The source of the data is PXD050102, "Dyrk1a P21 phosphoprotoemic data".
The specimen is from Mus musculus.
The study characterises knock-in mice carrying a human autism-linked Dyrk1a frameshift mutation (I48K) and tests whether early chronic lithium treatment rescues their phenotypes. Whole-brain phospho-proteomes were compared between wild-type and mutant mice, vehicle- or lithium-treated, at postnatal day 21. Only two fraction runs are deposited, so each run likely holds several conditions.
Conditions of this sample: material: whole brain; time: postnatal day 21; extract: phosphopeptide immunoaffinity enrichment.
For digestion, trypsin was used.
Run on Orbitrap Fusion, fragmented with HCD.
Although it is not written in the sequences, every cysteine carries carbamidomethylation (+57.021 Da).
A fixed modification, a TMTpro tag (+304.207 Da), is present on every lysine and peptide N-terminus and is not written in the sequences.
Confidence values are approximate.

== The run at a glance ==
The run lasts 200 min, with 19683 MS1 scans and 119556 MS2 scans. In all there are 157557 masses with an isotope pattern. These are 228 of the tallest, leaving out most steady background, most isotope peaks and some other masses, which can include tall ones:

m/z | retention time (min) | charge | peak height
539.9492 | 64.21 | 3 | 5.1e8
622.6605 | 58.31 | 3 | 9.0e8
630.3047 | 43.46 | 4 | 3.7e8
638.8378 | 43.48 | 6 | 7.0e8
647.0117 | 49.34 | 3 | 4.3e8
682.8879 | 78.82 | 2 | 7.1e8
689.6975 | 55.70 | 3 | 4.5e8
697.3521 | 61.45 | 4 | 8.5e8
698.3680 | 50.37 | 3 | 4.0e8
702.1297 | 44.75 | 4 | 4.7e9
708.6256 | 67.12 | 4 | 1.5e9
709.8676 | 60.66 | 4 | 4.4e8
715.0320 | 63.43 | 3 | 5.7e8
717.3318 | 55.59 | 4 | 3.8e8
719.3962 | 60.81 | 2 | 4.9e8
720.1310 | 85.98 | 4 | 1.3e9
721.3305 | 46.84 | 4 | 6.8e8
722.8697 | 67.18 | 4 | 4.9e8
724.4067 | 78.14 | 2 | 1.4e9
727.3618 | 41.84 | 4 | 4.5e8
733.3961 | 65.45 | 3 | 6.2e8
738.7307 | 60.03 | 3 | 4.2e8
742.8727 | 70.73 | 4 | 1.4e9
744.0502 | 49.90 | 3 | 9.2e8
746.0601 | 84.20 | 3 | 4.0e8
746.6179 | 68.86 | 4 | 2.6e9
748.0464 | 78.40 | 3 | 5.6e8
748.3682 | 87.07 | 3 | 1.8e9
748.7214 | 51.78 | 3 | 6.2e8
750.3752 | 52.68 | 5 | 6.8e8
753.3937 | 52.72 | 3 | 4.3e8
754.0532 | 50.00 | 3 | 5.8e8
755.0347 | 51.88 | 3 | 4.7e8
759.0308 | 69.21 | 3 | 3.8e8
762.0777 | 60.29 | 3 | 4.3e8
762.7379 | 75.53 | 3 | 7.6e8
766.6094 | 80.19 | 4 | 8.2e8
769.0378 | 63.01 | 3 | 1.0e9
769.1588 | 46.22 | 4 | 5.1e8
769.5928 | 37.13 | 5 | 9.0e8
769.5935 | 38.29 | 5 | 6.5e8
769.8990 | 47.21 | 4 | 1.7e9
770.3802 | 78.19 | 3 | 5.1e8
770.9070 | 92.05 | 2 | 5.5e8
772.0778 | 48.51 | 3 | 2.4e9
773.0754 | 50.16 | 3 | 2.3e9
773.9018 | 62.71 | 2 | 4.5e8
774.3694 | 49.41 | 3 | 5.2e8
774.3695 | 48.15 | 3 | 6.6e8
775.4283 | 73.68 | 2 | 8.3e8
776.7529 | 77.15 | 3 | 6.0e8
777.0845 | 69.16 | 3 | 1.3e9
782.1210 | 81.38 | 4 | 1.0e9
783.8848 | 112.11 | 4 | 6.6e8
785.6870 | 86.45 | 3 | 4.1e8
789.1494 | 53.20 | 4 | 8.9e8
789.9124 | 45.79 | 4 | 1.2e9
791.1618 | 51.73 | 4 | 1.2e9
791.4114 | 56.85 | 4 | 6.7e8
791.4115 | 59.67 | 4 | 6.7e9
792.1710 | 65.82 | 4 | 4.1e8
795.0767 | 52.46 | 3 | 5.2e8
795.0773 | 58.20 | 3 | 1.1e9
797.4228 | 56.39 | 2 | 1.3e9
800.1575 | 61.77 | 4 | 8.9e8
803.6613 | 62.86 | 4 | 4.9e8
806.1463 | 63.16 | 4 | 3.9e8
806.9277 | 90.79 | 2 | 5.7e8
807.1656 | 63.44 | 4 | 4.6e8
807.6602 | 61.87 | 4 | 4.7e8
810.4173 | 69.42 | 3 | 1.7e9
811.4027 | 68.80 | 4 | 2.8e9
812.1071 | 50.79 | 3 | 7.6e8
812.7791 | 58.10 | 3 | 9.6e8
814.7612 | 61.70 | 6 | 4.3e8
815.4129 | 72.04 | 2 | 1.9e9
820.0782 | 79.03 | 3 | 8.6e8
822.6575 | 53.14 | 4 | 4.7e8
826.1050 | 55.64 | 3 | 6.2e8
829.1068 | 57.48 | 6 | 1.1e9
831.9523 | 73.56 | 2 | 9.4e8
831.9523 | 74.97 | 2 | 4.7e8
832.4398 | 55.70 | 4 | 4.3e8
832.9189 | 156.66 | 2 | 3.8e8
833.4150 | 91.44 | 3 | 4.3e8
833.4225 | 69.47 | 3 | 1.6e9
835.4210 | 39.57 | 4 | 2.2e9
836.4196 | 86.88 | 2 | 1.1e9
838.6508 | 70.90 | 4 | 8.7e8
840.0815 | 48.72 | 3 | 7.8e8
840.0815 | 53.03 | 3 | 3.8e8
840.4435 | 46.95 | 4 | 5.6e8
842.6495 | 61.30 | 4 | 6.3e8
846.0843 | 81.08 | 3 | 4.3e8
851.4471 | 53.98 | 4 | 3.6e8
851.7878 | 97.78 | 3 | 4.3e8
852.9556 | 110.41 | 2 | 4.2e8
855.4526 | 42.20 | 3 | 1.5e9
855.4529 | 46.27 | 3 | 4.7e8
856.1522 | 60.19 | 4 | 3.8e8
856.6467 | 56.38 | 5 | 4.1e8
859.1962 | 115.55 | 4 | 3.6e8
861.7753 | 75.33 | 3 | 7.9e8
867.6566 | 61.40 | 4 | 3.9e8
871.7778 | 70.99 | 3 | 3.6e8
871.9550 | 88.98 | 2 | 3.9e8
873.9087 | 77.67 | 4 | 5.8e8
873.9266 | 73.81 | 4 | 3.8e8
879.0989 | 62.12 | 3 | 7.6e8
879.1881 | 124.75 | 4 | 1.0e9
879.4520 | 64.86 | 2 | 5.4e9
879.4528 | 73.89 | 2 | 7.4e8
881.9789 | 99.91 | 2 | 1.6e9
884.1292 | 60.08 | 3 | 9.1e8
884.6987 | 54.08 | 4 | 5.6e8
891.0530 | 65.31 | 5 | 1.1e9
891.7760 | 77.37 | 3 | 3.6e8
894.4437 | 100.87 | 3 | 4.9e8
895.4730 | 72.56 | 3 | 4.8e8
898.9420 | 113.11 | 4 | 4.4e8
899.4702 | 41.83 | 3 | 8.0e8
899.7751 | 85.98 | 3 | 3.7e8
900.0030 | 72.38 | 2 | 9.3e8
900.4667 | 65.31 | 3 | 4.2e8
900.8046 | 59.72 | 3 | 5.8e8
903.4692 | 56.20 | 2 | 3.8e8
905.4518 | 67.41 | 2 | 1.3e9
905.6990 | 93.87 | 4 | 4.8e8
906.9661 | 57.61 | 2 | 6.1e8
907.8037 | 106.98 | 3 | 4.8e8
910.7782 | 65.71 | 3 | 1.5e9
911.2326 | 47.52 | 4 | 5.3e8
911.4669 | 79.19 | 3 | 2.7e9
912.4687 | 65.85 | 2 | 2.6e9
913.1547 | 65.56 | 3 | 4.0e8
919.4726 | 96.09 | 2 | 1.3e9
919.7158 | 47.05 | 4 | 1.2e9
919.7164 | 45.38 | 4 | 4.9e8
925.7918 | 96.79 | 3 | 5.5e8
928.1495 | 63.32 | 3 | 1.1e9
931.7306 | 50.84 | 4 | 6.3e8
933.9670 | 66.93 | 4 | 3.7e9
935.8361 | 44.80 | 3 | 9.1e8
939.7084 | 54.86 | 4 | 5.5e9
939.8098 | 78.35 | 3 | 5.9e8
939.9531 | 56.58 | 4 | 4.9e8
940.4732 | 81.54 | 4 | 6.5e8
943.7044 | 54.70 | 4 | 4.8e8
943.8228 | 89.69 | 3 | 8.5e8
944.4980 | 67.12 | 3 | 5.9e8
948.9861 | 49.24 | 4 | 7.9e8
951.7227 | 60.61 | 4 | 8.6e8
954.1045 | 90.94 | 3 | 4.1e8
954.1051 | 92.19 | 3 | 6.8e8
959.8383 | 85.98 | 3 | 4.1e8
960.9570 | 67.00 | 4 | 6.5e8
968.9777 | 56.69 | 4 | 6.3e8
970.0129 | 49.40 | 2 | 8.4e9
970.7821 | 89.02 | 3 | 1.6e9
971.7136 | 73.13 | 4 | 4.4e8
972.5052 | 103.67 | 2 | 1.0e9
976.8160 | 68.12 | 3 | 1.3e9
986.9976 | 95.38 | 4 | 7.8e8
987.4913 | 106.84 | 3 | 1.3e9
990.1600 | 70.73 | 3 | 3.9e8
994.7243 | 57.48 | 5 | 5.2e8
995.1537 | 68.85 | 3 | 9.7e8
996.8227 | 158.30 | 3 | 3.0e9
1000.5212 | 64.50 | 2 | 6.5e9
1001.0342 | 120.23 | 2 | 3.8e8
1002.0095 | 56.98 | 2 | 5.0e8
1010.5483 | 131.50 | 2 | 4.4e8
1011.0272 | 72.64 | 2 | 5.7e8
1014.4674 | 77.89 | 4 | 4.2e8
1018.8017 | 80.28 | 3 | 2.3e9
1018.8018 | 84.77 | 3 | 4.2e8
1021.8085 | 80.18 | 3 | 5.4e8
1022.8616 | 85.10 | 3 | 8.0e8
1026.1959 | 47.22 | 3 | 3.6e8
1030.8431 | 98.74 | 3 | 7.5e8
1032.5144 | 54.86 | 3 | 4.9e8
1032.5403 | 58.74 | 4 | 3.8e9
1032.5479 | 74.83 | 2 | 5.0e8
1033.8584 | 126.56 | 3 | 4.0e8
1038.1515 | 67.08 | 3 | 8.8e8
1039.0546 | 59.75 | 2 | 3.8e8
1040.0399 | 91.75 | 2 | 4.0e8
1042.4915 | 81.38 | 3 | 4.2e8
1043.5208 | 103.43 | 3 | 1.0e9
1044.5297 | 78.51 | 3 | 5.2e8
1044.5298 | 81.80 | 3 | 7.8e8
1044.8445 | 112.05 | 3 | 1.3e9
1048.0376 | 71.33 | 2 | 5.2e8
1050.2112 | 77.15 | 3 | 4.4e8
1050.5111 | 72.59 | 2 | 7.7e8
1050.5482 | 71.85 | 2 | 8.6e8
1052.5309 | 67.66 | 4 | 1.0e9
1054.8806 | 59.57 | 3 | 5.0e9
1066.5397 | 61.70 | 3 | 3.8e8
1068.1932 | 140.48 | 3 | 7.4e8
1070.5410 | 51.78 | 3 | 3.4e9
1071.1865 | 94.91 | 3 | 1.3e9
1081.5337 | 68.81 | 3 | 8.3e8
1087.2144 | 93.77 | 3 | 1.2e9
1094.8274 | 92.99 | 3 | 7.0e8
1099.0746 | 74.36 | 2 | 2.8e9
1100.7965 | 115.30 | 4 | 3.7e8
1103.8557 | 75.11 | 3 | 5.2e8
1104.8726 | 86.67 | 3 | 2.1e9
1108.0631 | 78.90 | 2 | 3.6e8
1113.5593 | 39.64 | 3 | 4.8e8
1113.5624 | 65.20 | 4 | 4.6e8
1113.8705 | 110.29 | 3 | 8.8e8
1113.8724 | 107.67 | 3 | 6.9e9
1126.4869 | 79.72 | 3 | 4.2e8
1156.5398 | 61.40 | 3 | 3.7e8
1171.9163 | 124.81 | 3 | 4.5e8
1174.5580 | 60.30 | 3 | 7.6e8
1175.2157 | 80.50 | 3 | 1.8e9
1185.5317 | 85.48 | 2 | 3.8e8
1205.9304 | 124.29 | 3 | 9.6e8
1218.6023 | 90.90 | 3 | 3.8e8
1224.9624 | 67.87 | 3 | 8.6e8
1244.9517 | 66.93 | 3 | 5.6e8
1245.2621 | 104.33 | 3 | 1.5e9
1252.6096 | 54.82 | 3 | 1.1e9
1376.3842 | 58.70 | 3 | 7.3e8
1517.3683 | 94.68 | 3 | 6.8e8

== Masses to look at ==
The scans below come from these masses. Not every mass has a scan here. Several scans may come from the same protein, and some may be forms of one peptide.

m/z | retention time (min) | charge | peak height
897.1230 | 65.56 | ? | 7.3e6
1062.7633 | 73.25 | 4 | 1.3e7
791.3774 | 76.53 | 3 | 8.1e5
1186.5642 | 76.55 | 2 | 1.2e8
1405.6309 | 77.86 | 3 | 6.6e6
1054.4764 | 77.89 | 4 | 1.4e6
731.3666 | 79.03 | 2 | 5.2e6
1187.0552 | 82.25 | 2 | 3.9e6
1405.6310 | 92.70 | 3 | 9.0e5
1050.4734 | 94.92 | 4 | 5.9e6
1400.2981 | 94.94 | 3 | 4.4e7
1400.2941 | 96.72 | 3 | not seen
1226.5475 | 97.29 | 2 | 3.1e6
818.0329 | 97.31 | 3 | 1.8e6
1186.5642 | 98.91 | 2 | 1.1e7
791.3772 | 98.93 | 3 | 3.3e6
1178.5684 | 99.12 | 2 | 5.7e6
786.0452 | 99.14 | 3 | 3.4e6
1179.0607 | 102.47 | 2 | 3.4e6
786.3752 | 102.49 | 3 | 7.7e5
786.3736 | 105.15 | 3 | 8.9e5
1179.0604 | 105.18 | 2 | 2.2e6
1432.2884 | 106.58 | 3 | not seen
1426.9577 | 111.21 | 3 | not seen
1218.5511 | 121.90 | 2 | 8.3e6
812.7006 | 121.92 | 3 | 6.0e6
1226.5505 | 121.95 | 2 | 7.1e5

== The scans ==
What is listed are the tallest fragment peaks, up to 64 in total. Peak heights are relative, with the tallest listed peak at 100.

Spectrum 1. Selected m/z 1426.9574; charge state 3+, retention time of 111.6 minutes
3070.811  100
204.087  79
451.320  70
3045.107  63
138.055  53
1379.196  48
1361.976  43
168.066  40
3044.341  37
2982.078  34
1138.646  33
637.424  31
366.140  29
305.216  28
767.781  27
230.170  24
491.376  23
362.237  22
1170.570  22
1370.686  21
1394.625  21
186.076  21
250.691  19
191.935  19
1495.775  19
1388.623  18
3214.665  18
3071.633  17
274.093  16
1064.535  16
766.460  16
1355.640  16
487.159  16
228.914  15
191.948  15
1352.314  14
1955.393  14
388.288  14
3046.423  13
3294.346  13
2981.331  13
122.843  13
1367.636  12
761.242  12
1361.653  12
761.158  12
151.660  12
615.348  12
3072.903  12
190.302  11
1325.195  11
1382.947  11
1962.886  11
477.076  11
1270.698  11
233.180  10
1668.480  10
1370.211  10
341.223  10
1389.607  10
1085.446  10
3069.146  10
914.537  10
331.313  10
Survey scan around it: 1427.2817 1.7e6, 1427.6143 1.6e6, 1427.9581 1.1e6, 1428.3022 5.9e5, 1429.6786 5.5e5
First choice: GPSS(+79.97)QEDESGGLEDS(+79.97)PDRGACSTPEMPQFESVK, probability 40%; alternatively GPS(+79.97)SQEDESGGLEDS(+79.97)PDRGACSTPEMPQFESVK, probability 30%; alternatively GPSS(+79.97)QEDES(+79.97)GGLEDSPDRGACSTPEMPQFESVK, probability 10%; alternatively GPS(+79.97)SQEDES(+79.97)GGLEDSPDRGACSTPEMPQFESVK, probability 5%
The fragments leave the site open.
Protein: Erythrocyte membrane protein band 4.1 like 1 (Epb41l1, E9PV14)
Explained peaks (top candidate): y1 +K at 451.32 | y3 +SV at 637.42 | y4 +E at 766.46 | y7 +PQF at 1138.65 | y10 +PEM at 1495.78 | y16 2+ at 1064.54 | y18 2+ +PD at 1170.57 | b1 +G at 362.24 | b7 at 1085.45 | b4-H3PO4 at 615.35 | tag ion at 305.22

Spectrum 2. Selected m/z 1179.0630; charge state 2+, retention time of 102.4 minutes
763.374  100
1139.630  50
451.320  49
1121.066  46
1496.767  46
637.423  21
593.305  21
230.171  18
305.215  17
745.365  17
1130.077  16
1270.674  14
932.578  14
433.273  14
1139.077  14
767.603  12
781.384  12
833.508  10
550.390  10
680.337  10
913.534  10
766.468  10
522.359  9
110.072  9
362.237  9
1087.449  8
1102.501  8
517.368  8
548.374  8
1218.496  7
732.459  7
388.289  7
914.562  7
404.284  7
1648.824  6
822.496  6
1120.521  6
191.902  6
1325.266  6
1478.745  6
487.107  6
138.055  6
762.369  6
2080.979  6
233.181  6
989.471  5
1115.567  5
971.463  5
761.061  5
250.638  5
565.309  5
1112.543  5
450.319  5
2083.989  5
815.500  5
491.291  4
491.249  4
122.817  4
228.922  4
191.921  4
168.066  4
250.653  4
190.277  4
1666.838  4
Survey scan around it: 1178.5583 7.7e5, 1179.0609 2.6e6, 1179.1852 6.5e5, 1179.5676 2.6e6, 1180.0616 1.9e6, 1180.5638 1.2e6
First choice: GACST(+79.97)PEMPQ(+0.98)FESVK, probability 90%
Protein: Erythrocyte membrane protein band 4.1 like 1 (Epb41l1, E9PV14)
Explained peaks: y1 +K at 451.32 | y2 +V at 550.39 | y3 +S at 637.42 | y4 +E at 766.47 | y5 +F at 913.53 | y7 +PQ(+0.98) at 1139.63 | y8 +M at 1270.67 | y10 +PE at 1496.77 | b1 +G at 362.24 | b2 +A at 433.27 | b3 +C at 593.31 | b4 +S at 680.34 | b7 +T(+79.97)PE at 1087.45 | b8 +M at 1218.50 | y10-H2O at 1478.75 | y12-H3PO4 at 1666.84 | b5-H3PO4 at 763.37 | b7-H3PO4 at 989.47 | b8-H3PO4 at 1120.52 | a3 at 565.31 | prec-H3PO4 2+ at 1130.08 | tag ion at 305.22

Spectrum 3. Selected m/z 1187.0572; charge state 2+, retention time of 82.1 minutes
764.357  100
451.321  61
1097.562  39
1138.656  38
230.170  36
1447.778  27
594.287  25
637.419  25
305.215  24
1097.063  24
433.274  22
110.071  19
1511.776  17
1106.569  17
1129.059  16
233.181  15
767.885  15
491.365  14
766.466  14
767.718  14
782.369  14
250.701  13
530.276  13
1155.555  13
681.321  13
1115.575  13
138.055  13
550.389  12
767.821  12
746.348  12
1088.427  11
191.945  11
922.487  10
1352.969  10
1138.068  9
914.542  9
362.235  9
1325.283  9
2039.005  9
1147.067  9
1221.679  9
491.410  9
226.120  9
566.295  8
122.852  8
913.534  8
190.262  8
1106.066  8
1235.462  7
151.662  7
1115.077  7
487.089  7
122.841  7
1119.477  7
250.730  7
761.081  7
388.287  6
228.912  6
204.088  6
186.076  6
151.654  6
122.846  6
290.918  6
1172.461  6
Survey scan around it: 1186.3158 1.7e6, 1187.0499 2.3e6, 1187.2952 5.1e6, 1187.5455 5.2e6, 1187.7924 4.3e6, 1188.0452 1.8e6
First choice: GACST(+79.97)PEM(+15.99)PQFESVK as its M+1 isotope, probability 65%; alternatively GACS(+79.97)TPEM(+15.99)PQFESVK as its M+1 isotope, probability 30%
The fragments leave the site open.
Protein: Erythrocyte membrane protein band 4.1 like 1 (Epb41l1, E9PV14)
Explained peaks (top candidate): y1 +K at 451.32 | y2 +V at 550.39 | y3 +S at 637.42 | y4 +E at 766.47 | y5 +F at 913.53 | y10 at 1511.78 | b1 +G at 362.24 | b2 +A at 433.27 | y8-CH4SO at 1221.68 | y10-CH4SO at 1447.78 | tag ion at 305.22 | y5 isotope at 914.54

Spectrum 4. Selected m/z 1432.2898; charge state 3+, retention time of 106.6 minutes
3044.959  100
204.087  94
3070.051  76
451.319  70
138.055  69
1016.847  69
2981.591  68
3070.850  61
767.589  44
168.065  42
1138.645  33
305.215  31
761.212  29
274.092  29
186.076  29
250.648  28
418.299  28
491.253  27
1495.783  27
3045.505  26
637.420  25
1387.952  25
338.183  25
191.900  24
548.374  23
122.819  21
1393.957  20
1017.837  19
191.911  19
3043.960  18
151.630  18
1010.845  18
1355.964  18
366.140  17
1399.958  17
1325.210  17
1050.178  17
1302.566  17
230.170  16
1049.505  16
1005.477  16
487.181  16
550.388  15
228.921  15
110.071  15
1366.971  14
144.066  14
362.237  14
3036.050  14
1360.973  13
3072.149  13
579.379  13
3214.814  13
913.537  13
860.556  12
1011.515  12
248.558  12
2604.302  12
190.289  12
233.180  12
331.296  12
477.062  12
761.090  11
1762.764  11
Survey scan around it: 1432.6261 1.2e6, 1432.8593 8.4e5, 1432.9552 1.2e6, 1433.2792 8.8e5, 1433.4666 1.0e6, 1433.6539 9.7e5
First choice: GPSSQEDES(+79.97)GGLEDS(+79.97)PDRGACSTPEM(+15.99)PQFESVK, probability 20%; alternatively GPSSQEDES(+79.97)GGLEDSPDRGACST(+79.97)PEM(+15.99)PQFESVK, probability 10%; alternatively GPSSQEDES(+79.97)GGLEDSPDRGACS(+79.97)TPEM(+15.99)PQFESVK, probability 5%; alternatively GPSSQEDESGGLEDS(+79.97)PDRGACST(+79.97)PEM(+15.99)PQFESVK, probability 5%
The fragments leave the site open.
Protein: Erythrocyte membrane protein band 4.1 like 1 (Epb41l1, E9PV14), if the peptide is right
Explained peaks (top candidate): y1 +K at 451.32 | y2 +V at 550.39 | y3 +S at 637.42 | y5 +FE at 913.54 | y7 +PQ at 1138.65 | b1 +G at 362.24 | b7 at 1005.48 | tag ion at 305.22

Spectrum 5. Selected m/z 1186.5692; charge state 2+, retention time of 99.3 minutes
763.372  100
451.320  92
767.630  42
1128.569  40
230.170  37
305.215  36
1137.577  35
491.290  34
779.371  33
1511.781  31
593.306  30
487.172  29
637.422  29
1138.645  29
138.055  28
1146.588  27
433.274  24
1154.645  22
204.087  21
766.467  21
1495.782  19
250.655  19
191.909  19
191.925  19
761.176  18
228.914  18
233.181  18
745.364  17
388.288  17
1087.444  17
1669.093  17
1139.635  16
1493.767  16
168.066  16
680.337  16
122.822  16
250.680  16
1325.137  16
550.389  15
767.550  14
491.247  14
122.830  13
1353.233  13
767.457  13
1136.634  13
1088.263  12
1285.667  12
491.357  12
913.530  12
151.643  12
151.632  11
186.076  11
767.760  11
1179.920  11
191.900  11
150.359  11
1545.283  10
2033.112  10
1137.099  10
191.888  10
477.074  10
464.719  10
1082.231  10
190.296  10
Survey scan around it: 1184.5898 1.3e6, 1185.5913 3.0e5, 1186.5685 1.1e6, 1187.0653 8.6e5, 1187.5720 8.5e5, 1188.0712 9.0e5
Against scan 2, the neutral mass is about 15.01 Da heavier. The peaks in common include that scan's b3, b4, b7, y1, y2, y3, y4 and y5. Moved by the same mass: that scan's y10 to 1511.78.
First choice: GACST(+79.97)PEM(+15.99)PQFESVK, probability 98%
Protein: Erythrocyte membrane protein band 4.1 like 1 (Epb41l1, E9PV14)
Explained peaks: y1 +K at 451.32 | y2 +V at 550.39 | y3 +S at 637.42 | y4 +E at 766.47 | y5 +F at 913.53 | y7 +PQ at 1138.65 | y10 +PEM(+15.99) at 1511.78 | b2 +GA at 433.27 | b3 +C at 593.31 | b4 +S at 680.34 | b7 +T(+79.97)PE at 1087.44 | y10-H2O at 1493.77 | b5-H3PO4 at 763.37 | prec-H3PO4 2+ at 1137.58 | tag ion at 305.22

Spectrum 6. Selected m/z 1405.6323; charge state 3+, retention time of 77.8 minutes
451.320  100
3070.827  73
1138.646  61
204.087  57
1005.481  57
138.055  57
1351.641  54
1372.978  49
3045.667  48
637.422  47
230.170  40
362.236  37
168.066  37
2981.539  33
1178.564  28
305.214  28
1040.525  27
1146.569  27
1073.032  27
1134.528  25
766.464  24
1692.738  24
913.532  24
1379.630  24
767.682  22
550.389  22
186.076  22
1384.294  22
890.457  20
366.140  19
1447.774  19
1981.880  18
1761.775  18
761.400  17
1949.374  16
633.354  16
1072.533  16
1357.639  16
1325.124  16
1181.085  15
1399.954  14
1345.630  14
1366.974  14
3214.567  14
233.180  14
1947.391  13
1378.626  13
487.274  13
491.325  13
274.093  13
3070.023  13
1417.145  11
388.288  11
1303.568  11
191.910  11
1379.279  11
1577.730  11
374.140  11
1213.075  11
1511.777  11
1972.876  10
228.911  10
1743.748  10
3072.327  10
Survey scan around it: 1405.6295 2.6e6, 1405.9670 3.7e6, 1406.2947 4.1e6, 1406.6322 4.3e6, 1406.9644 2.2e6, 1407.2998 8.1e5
Relative to scan 5, the neutral mass is about 1842.75 Da heavier. The peaks in common include scan 5's y1, y2, y3, y4, y5, y7 and y10.
First choice: GPSSQEDESGGLEDS(+79.97)PDRGACSTPEM(+15.99)PQFESVK, probability 98%
Protein: Erythrocyte membrane protein band 4.1 like 1 (Epb41l1, E9PV14)
Explained peaks: y1 +K at 451.32 | y2 +V at 550.39 | y3 +S at 637.42 | y4 +E at 766.46 | y5 +F at 913.53 | y7 +PQ at 1138.65 | y10 +PEM(+15.99) at 1511.78 | y16 2+ at 1072.53 | y18 2+ +PD at 1178.56 | b1 +G at 362.24 | b4 +PSS at 633.35 | b6 +QE at 890.46 | b7 +D at 1005.48 | b8 +E at 1134.53 | b13 at 1577.73 | y10-CH4SO at 1447.77 | y16-CH4SO 2+ at 1040.53 | y18-CH4SO 2+ at 1146.57 | y19-H3PO4 2+ at 1213.08 | b15-H3PO4 at 1761.78 | b23-H3PO4 2+ at 1303.57 | prec-H3PO4 3+ at 1372.98 | prec-CH4SO 3+ at 1384.29 | prec-NH3 3+ at 1399.95 | internal PEM(+15.99) at 374.14 | tag ion at 305.21 | y16 2+ isotope at 1073.03

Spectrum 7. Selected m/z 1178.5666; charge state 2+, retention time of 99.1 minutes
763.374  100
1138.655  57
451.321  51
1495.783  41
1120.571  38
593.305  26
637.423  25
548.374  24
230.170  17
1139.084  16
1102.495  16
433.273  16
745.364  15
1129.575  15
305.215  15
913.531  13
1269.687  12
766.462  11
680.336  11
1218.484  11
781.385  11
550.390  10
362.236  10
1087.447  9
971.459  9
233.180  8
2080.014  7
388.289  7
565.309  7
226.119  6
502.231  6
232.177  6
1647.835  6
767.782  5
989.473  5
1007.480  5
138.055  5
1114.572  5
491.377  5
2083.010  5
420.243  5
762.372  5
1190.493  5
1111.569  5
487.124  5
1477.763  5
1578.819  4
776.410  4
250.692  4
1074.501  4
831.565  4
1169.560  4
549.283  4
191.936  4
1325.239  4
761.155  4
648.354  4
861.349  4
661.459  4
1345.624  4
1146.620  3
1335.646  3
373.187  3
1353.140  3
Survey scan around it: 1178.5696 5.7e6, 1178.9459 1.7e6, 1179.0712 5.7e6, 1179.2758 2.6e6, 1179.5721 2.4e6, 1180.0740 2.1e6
Against scan 2, the neutral mass is about 0.99 Da lighter. The peaks in common include that scan's b4, b7, b8, y1, y2, y3, y4 and y5. Shifted by that mass: scan 2's y7 to 1138.66, y8 to 1269.69, y10 to 1495.78.
First choice: GACST(+79.97)PEMPQFESVK, probability 99%
Protein: Erythrocyte membrane protein band 4.1 like 1 (Epb41l1, E9PV14)
Explained peaks: y1 +K at 451.32 | y2 +V at 550.39 | y3 +S at 637.42 | y4 +E at 766.46 | y5 +F at 913.53 | y7 +PQ at 1138.66 | y8 +M at 1269.69 | y10 +PE at 1495.78 | b1 +G at 362.24 | b2 +A at 433.27 | b3 +C at 593.31 | b4 +S at 680.34 | b5 +T(+79.97) at 861.35 | b7 +PE at 1087.45 | b8 +M at 1218.48 | y10-H2O at 1477.76 | y11-H3PO4 at 1578.82 | b5-H3PO4 at 763.37 | b7-H3PO4 at 989.47 | b10-H3PO4 at 1345.62 | a3 at 565.31 | a8 at 1190.49 | prec-H3PO4 2+ at 1129.58 | prec-H2O 2+ at 1169.56 | internal PQ at 226.12 | internal PQF at 373.19 | internal PQFE at 502.23 | tag ion at 305.22

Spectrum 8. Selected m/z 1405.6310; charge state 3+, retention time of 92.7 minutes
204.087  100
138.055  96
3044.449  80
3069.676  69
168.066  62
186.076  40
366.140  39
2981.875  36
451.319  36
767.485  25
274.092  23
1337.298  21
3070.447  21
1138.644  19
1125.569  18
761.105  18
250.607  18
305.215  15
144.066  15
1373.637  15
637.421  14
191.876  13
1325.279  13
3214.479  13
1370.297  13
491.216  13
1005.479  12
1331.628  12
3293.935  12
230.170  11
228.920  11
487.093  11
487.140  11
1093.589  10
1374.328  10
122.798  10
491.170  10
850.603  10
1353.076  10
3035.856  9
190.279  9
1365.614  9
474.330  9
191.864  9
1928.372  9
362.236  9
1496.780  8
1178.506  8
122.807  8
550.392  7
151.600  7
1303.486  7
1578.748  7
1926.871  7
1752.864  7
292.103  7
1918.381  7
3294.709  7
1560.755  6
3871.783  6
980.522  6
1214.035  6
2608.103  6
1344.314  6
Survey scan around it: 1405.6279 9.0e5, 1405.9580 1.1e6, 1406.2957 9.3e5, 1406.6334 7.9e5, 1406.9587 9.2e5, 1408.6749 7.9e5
First choice: GPSSQEDES(+79.97)GGLEDSPDRGACSTPEM(+15.99)PQFESVK, probability 30%; alternatively GPSSQEDESGGLEDS(+79.97)PDRGACSTPEM(+15.99)PQFESVK, probability 20%
The fragments leave the site open.
Protein: Erythrocyte membrane protein band 4.1 like 1 (Epb41l1, E9PV14), if the peptide is right
Explained peaks (top candidate): y1 +K at 451.32 | y2 +V at 550.39 | y3 +S at 637.42 | y7 at 1138.64 | b1 +G at 362.24 | b7 at 1005.48 | b20 2+ at 1178.51 | tag ion at 305.22

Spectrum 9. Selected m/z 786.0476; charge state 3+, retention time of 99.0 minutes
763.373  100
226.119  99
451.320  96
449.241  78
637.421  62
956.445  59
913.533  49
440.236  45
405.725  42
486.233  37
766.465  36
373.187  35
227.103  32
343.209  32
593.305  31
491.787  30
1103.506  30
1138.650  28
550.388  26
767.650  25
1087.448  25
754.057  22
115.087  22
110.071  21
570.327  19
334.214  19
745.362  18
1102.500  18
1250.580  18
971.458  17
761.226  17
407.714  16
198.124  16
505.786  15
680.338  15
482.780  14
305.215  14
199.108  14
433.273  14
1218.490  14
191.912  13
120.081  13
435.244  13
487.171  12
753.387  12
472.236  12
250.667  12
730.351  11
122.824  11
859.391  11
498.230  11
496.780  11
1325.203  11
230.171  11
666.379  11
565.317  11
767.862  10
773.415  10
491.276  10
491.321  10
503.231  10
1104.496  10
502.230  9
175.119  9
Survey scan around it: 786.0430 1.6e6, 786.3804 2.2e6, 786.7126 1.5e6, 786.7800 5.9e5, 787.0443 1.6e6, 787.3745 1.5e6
Same neutral mass as scan 7, in a different charge state and at about the same time. Recurring here: that scan's b7, b8, y1, y2, y3, y4, y5 and y7.
First choice: GACST(+79.97)PEMPQFESVK, probability 98%
Protein: Erythrocyte membrane protein band 4.1 like 1 (Epb41l1, E9PV14)
Explained peaks: y1 +K at 451.32 | y2 +V at 550.39 | y3 +S at 637.42 | y4 +E at 766.47 | y5 +F at 913.53 | y7 +PQ at 1138.65 | b2 +GA at 433.27 | b3 +C at 593.31 | b4 +S at 680.34 | b7 +T(+79.97)PE at 1087.45 | b8 +M at 1218.49 | b5-H3PO4 at 763.37 | prec-H3PO4 3+ at 753.39 | internal PQF at 373.19 | internal PQFE at 502.23 | F immonium at 120.08 | tag ion at 305.22

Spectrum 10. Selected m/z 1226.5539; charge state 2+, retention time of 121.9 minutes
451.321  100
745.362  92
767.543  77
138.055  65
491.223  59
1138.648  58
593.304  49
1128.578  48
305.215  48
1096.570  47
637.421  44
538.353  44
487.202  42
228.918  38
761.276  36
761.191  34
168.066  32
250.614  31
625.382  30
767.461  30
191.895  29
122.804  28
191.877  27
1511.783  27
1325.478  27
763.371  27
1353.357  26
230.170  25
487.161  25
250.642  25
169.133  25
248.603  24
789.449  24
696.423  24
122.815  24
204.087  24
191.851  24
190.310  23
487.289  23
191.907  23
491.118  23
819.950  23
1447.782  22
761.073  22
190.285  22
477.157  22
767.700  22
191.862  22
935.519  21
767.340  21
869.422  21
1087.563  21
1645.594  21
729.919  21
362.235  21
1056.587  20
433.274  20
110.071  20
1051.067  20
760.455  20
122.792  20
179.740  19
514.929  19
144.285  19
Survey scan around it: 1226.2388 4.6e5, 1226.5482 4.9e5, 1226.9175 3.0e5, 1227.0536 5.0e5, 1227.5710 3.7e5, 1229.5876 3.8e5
Compared with scan 5, this peptide measures about 79.97 Da heavier. The peaks in common include that scan's b2, b3, y1, y3, y7 and y10.
First choice: GACS(+79.97)T(+79.97)PEM(+15.99)PQFESVK, probability 95%
Protein: Erythrocyte membrane protein band 4.1 like 1 (Epb41l1, E9PV14)
Explained peaks: y1 +K at 451.32 | y3 +SV at 637.42 | y7 at 1138.65 | y10 +PEM(+15.99) at 1511.78 | b1 +G at 362.24 | b2 +A at 433.27 | b3 +C at 593.30 | y10-CH4SO at 1447.78 | tag ion at 305.22

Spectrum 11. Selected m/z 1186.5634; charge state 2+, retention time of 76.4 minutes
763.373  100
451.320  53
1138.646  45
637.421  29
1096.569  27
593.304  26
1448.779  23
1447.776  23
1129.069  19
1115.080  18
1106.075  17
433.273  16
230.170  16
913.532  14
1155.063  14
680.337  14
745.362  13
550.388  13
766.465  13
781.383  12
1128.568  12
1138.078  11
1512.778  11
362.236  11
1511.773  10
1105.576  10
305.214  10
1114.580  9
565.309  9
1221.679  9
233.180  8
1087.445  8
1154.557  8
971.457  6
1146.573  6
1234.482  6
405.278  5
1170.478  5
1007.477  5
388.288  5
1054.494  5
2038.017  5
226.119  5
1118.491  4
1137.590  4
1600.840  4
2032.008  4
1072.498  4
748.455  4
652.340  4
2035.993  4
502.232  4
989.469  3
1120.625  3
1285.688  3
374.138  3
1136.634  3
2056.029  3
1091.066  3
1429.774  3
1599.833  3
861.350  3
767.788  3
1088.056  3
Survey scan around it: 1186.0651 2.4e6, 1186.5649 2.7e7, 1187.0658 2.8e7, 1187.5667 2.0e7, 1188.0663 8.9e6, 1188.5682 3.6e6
Same precursor as scan 5, but 23 min earlier. Recurring here: that scan's b7, y1, y2, y3, y4, y5, y7 and y10.
First choice: GACST(+79.97)PEM(+15.99)PQFESVK, probability 98%
Protein: Erythrocyte membrane protein band 4.1 like 1 (Epb41l1, E9PV14)
Explained peaks: y1 +K at 451.32 | y2 +V at 550.39 | y3 +S at 637.42 | y4 +E at 766.47 | y5 +F at 913.53 | y7 +PQ at 1138.65 | y8 +M(+15.99) at 1285.69 | y10 +PE at 1511.77 | b1 +G at 362.24 | b2 +A at 433.27 | b3 +C at 593.30 | b4 +S at 680.34 | b5 +T(+79.97) at 861.35 | b7 +PE at 1087.45 | b8 +M(+15.99) at 1234.48 | y4-H2O at 748.46 | y7-H2O at 1120.63 | y8-CH4SO at 1221.68 | y10-CH4SO at 1447.78 | b5-H3PO4 at 763.37 | b7-H3PO4 at 989.47 | b8-CH4SO at 1170.48 | a2 at 405.28 | a3 at 565.31 | a4 at 652.34 | prec-CH4SO 2+ at 1154.56 | internal PQ at 226.12 | internal PEM(+15.99) at 374.14 | internal PQFE at 502.23 | tag ion at 305.21 | prec-CH4SO 2+ isotope at 1155.06 | y10-CH4SO isotope at 1448.78 | y10 isotope at 1512.78

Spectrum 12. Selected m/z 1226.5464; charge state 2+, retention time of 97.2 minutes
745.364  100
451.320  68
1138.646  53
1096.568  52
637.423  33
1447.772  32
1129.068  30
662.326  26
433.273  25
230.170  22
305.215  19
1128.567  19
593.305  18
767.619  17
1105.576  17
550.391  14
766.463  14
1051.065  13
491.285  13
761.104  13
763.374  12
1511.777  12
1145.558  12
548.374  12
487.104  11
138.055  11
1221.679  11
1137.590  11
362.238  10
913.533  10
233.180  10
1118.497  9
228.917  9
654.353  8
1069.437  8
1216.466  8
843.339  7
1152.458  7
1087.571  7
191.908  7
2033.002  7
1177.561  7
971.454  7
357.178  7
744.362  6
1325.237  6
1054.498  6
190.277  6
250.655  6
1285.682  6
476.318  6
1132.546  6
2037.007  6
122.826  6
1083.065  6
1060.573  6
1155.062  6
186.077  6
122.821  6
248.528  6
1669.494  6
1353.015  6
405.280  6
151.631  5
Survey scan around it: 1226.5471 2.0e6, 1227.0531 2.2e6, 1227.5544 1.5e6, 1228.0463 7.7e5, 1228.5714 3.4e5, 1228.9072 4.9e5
The same precursor as scan 10, but 25 min earlier. The peaks in common include that scan's b1, b2, b3, y1, y3, y7 and y10.
First choice: GACS(+79.97)T(+79.97)PEM(+15.99)PQFESVK, probability 99%
Protein: Erythrocyte membrane protein band 4.1 like 1 (Epb41l1, E9PV14)
Explained peaks: y1 +K at 451.32 | y2 +V at 550.39 | y3 +S at 637.42 | y4 +E at 766.46 | y5 +F at 913.53 | y7 +PQ at 1138.65 | y8 +M(+15.99) at 1285.68 | y10 +PE at 1511.78 | b1 +G at 362.24 | b2 +A at 433.27 | b3 +C at 593.31 | y8-CH4SO at 1221.68 | y10-CH4SO at 1447.77 | b4-H3PO4 at 662.33 | b5-H3PO4 at 843.34 | b7-H3PO4 at 1069.44 | b8-H3PO4 at 1216.47 | a2 at 405.28 | prec-H3PO4 2+ at 1177.56 | tag ion at 305.22

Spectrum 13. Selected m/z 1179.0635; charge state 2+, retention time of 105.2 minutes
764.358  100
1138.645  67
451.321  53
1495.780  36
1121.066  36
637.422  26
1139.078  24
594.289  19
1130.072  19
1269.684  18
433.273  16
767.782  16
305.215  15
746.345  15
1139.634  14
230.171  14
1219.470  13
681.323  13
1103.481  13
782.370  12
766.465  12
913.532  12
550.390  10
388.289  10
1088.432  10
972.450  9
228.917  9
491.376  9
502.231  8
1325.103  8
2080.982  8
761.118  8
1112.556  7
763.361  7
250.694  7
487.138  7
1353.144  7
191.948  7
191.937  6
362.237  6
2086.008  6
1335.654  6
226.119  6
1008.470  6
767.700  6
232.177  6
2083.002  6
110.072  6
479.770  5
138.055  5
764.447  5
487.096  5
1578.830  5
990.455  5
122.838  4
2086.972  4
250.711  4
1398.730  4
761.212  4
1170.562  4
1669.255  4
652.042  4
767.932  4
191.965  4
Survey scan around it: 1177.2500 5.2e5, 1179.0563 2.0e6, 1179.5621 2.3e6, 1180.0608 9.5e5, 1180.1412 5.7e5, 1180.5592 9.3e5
First choice: GACST(+79.97)PEMPQFESVK as its M+1 isotope, probability 75%; alternatively GACS(+79.97)TPEMPQFESVK as its M+1 isotope, probability 25%
The fragments leave the site open.
Protein: Erythrocyte membrane protein band 4.1 like 1 (Epb41l1, E9PV14)
Explained peaks (top candidate): y1 +K at 451.32 | y2 +V at 550.39 | y3 +S at 637.42 | y4 +E at 766.47 | y5 +F at 913.53 | y7 +PQ at 1138.65 | y8 +M at 1269.68 | y9 +E at 1398.73 | y10 +P at 1495.78 | b1 +G at 362.24 | b2 +A at 433.27 | y11-H3PO4 at 1578.83 | internal PQFE at 502.23 | tag ion at 305.22

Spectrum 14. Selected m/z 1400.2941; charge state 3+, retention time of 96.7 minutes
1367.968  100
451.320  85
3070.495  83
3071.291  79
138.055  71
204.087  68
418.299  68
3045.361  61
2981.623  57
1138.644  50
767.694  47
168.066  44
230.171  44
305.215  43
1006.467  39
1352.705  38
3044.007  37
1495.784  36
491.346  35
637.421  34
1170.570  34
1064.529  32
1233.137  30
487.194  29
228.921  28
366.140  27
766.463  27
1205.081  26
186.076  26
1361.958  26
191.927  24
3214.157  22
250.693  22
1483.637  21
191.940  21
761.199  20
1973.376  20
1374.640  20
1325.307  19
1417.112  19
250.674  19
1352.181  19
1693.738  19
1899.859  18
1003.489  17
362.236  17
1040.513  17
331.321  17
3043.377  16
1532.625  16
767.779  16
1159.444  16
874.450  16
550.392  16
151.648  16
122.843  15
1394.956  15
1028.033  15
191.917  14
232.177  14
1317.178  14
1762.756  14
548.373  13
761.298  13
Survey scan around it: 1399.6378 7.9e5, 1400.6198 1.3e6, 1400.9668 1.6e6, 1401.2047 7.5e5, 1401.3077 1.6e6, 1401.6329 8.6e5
First choice: GPSS(+79.97)QEDESGGLEDSPDRGACSTPEMPQFESVK, probability 30%; alternatively GPS(+79.97)SQEDESGGLEDSPDRGACSTPEMPQFESVK, probability 30%; alternatively GPSSQEDESGGLEDS(+79.97)PDRGACSTPEMPQFESVK, probability 25%
The fragments leave the site open.
Protein: Erythrocyte membrane protein band 4.1 like 1 (Epb41l1, E9PV14)
Explained peaks (top candidate): y1 +K at 451.32 | y2 +V at 550.39 | y3 +S at 637.42 | y4 +E at 766.46 | y7 +PQF at 1138.64 | y10 +PEM at 1495.78 | y16 2+ at 1064.53 | y18 2+ +PD at 1170.57 | b1 +G at 362.24 | y19-H2O 2+ at 1205.08 | tag ion at 305.22

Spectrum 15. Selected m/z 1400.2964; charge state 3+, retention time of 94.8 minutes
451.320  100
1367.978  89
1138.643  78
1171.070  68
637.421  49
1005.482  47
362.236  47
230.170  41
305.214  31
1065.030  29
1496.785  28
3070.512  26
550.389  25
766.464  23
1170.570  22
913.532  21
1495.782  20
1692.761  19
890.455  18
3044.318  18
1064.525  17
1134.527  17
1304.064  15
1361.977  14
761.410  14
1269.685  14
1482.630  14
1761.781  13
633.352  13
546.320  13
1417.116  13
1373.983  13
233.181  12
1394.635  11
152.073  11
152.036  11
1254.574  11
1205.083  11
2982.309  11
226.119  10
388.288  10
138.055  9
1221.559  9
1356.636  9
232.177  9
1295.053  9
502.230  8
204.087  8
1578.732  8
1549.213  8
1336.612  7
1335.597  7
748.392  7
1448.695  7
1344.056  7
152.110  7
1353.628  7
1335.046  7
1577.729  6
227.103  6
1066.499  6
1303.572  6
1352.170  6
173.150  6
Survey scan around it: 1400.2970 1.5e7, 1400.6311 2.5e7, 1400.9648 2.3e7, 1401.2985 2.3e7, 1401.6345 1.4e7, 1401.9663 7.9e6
Against scan 6, this peptide measures about 16.01 Da lighter. Shared peaks include that scan's b8, b13, y1, y2, y3, y4, y5 and y7. Moved by the same mass, divided by the ion's charge: that scan's y10 to 1495.78, y16 2+ to 1064.53, y18 2+ to 1170.57.
First choice: GPSSQEDESGGLEDS(+79.97)PDRGACSTPEMPQFESVK, probability 99%
Protein: Erythrocyte membrane protein band 4.1 like 1 (Epb41l1, E9PV14)
Explained peaks: y1 +K at 451.32 | y2 +V at 550.39 | y3 +S at 637.42 | y4 +E at 766.46 | y5 +F at 913.53 | y7 +PQ at 1138.64 | y8 +M at 1269.69 | y10 +PE at 1495.78 | y10 2+ at 748.39 | y16 2+ at 1064.53 | y18 2+ +PD at 1170.57 | b1 +G at 362.24 | b3 +PS at 546.32 | b4 +S at 633.35 | b5 +Q at 761.41 | b6 +E at 890.46 | b7 +D at 1005.48 | b8 +E at 1134.53 | b9 +S at 1221.56 | b11 +GG at 1335.60 | b12 +L at 1448.70 | b13 +E at 1577.73 | b14 +D at 1692.76 | y19-H3PO4 2+ at 1205.08 | b15-H3PO4 at 1761.78 | b23-H3PO4 2+ at 1303.57 | internal PQ at 226.12 | internal PE at 227.10 | internal PQFE at 502.23 | tag ion at 305.21 | y16 2+ isotope at 1065.03 | b23-H3PO4 2+ isotope at 1304.06 | y10 isotope at 1496.79 | b13 isotope at 1578.73

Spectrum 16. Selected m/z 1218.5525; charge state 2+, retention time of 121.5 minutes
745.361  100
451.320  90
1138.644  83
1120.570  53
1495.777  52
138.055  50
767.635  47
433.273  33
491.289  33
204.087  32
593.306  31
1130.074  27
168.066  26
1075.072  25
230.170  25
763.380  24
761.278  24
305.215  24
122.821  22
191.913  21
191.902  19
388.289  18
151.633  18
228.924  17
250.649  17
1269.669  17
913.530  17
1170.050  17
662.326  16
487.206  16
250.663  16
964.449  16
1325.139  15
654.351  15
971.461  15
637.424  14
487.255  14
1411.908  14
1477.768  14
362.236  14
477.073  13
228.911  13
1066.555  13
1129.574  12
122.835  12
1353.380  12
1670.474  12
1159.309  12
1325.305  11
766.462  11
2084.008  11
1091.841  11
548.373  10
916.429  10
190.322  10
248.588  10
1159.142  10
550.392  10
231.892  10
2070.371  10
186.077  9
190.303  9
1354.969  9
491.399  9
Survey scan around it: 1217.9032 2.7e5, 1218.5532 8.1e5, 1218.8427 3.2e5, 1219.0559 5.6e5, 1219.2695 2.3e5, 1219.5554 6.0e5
Relative to scan 9, this peptide measures about 79.97 Da heavier. The peaks in common include scan 9's b2, b3, y1, y2, y3, y4, y5 and y7.
First choice: GACS(+79.97)T(+79.97)PEMPQFESVK, probability 99%
Protein: Erythrocyte membrane protein band 4.1 like 1 (Epb41l1, E9PV14)
Explained peaks: y1 +K at 451.32 | y2 +V at 550.39 | y3 +S at 637.42 | y4 +E at 766.46 | y5 +F at 913.53 | y7 +PQ at 1138.64 | y8 +M at 1269.67 | y10 +PE at 1495.78 | b1 +G at 362.24 | b2 +A at 433.27 | b3 +C at 593.31 | y10-H2O at 1477.77 | b4-H3PO4 at 662.33 | tag ion at 305.22

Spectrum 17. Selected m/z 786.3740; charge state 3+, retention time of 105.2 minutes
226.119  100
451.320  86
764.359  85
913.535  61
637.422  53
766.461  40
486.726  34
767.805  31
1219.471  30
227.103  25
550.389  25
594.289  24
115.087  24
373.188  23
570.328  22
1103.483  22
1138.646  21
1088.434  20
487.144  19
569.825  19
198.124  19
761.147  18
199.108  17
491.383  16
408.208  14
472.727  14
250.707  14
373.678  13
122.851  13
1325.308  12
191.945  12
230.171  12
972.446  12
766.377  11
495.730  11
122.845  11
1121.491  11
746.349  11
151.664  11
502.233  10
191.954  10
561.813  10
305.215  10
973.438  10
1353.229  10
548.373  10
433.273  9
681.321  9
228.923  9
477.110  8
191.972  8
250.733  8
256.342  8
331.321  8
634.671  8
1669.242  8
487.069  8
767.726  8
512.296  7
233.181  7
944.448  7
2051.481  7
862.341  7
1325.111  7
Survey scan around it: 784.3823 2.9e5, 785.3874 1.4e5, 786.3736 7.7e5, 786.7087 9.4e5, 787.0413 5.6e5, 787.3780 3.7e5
First choice: GACST(+79.97)PEMPQFESVK as its M+1 isotope, probability 65%; alternatively GACS(+79.97)TPEMPQFESVK as its M+1 isotope, probability 25%
The fragments leave the site open.
Protein: Erythrocyte membrane protein band 4.1 like 1 (Epb41l1, E9PV14)
Explained peaks (top candidate): y1 +K at 451.32 | y2 +V at 550.39 | y3 +S at 637.42 | y4 +E at 766.46 | y5 +F at 913.54 | y7 +PQ at 1138.65 | y7 2+ at 569.83 | b2 +GA at 433.27 | y6-H2O 2+ at 512.30 | internal PQF at 373.19 | internal PQFE at 502.23 | tag ion at 305.22 | y7 2+ isotope at 570.33

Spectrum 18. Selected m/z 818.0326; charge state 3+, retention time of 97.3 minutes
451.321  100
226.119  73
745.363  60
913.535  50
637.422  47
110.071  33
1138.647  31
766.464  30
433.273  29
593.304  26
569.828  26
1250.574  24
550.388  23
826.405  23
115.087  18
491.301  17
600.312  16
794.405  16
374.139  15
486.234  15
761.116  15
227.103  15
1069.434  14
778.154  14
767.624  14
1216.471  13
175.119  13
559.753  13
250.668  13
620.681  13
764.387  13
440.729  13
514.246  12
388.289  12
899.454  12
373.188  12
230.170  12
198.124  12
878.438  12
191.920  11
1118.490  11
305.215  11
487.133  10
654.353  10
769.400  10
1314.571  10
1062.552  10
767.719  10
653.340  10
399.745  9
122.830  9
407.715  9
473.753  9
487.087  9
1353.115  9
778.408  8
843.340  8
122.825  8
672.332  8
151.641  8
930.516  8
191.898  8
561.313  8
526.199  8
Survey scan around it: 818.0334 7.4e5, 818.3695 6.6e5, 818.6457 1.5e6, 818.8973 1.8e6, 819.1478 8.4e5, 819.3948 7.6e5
The same neutral mass as scan 12, at another charge and at about the same time. Recurring here: that scan's b2, b3, y1, y2, y3, y4, y5 and y7.
First choice: GACS(+79.97)T(+79.97)PEM(+15.99)PQFESVK, probability 99%
Protein: Erythrocyte membrane protein band 4.1 like 1 (Epb41l1, E9PV14)
Explained peaks: y1 +K at 451.32 | y2 +V at 550.39 | y3 +S at 637.42 | y4 +E at 766.46 | y5 +F at 913.54 | y7 +PQ at 1138.65 | y7 2+ at 569.83 | b2 +GA at 433.27 | b3 +C at 593.30 | y7-NH3 2+ at 561.31 | b5-H3PO4 at 843.34 | b7-H3PO4 at 1069.43 | b8-H3PO4 at 1216.47 | internal PQF at 373.19 | internal PEM(+15.99) at 374.14 | tag ion at 305.22

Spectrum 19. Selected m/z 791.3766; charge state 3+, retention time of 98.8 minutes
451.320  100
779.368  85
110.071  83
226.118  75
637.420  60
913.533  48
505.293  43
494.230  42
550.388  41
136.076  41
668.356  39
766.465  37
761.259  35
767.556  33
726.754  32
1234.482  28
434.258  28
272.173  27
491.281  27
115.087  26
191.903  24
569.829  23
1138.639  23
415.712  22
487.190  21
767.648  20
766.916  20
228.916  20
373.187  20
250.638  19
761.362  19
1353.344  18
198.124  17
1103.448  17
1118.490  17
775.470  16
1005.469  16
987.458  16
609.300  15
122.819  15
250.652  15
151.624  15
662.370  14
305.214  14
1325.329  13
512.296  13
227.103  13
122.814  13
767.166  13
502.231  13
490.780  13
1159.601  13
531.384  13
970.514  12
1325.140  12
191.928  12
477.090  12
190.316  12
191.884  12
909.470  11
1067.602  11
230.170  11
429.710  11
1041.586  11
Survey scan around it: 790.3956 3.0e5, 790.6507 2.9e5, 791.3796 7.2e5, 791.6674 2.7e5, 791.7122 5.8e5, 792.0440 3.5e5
The same neutral mass as scan 11, at another charge, but 22 min later. Recurring here: that scan's b8, y1, y2, y3, y4, y5 and y7.
First choice: GACST(+79.97)PEM(+15.99)PQFESVK, probability 60%; alternatively GACS(+79.97)TPEM(+15.99)PQFESVK, probability 40%
The fragments leave the site open.
Protein: Erythrocyte membrane protein band 4.1 like 1 (Epb41l1, E9PV14)
Explained peaks (top candidate): y1 +K at 451.32 | y2 +V at 550.39 | y3 +S at 637.42 | y4 +E at 766.47 | y5 +F at 913.53 | y6 +Q at 1041.59 | y7 +P at 1138.64 | y7 2+ at 569.83 | b8 at 1234.48 | y6-H2O 2+ at 512.30 | internal PQF at 373.19 | internal PQFE at 502.23 | tag ion at 305.21

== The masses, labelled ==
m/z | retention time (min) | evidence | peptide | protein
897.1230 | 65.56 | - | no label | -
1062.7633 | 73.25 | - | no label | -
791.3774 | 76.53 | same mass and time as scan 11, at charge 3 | GACST(+79.97)PEM(+15.99)PQFESVK | Epb41l1
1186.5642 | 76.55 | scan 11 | GACST(+79.97)PEM(+15.99)PQFESVK | Epb41l1
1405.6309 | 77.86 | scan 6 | GPSSQEDESGGLEDS(+79.97)PDRGACSTPEM(+15.99)PQFESVK | Epb41l1
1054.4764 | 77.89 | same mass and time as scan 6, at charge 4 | GPSSQEDESGGLEDS(+79.97)PDRGACSTPEM(+15.99)PQFESVK | Epb41l1
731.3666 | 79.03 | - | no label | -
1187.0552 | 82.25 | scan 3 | GACST(+79.97)PEM(+15.99)PQFESVK as its M+1 isotope (site uncertain) | Epb41l1
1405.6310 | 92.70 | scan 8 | GPSSQEDES(+79.97)GGLEDSPDRGACSTPEM(+15.99)PQFESVK (only a guess) | Epb41l1, if the peptide is right
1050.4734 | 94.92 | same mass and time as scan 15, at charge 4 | GPSSQEDESGGLEDS(+79.97)PDRGACSTPEMPQFESVK | Epb41l1
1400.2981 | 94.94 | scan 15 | GPSSQEDESGGLEDS(+79.97)PDRGACSTPEMPQFESVK | Epb41l1
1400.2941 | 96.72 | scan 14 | GPSS(+79.97)QEDESGGLEDSPDRGACSTPEMPQFESVK (site uncertain) | Epb41l1
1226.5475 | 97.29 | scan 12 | GACS(+79.97)T(+79.97)PEM(+15.99)PQFESVK | Epb41l1
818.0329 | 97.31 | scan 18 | GACS(+79.97)T(+79.97)PEM(+15.99)PQFESVK | Epb41l1
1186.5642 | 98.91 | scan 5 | GACST(+79.97)PEM(+15.99)PQFESVK | Epb41l1
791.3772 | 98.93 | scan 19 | GACST(+79.97)PEM(+15.99)PQFESVK (site uncertain) | Epb41l1
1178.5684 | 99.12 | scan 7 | GACST(+79.97)PEMPQFESVK | Epb41l1
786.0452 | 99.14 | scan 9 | GACST(+79.97)PEMPQFESVK | Epb41l1
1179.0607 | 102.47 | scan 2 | GACST(+79.97)PEMPQ(+0.98)FESVK | Epb41l1
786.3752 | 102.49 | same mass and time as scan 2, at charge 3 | GACST(+79.97)PEMPQ(+0.98)FESVK | Epb41l1
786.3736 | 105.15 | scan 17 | GACST(+79.97)PEMPQFESVK as its M+1 isotope (site uncertain) | Epb41l1
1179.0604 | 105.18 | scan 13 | GACST(+79.97)PEMPQFESVK as its M+1 isotope (site uncertain) | Epb41l1
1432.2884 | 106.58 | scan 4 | GPSSQEDES(+79.97)GGLEDS(+79.97)PDRGACSTPEM(+15.99)PQFESVK (only a guess) | Epb41l1, if the peptide is right
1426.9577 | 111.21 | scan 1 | GPSS(+79.97)QEDESGGLEDS(+79.97)PDRGACSTPEMPQFESVK (site uncertain) | Epb41l1
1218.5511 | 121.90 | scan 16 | GACS(+79.97)T(+79.97)PEMPQFESVK | Epb41l1
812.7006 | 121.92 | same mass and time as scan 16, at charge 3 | GACS(+79.97)T(+79.97)PEMPQFESVK | Epb41l1
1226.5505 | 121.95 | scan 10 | GACS(+79.97)T(+79.97)PEM(+15.99)PQFESVK | Epb41l1

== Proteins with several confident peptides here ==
- Scans 1, 2, 3, 5, 6, 7, 9, 10, 11, 12, 13, 14, 15, 16, 17, 18 and 19: 2 peptides of Erythrocyte membrane protein band 4.1 like 1 (Epb41l1, E9PV14). These scans cover residues 1340-1372 of its 1556 residues. Scans 4 and 8 may belong here too.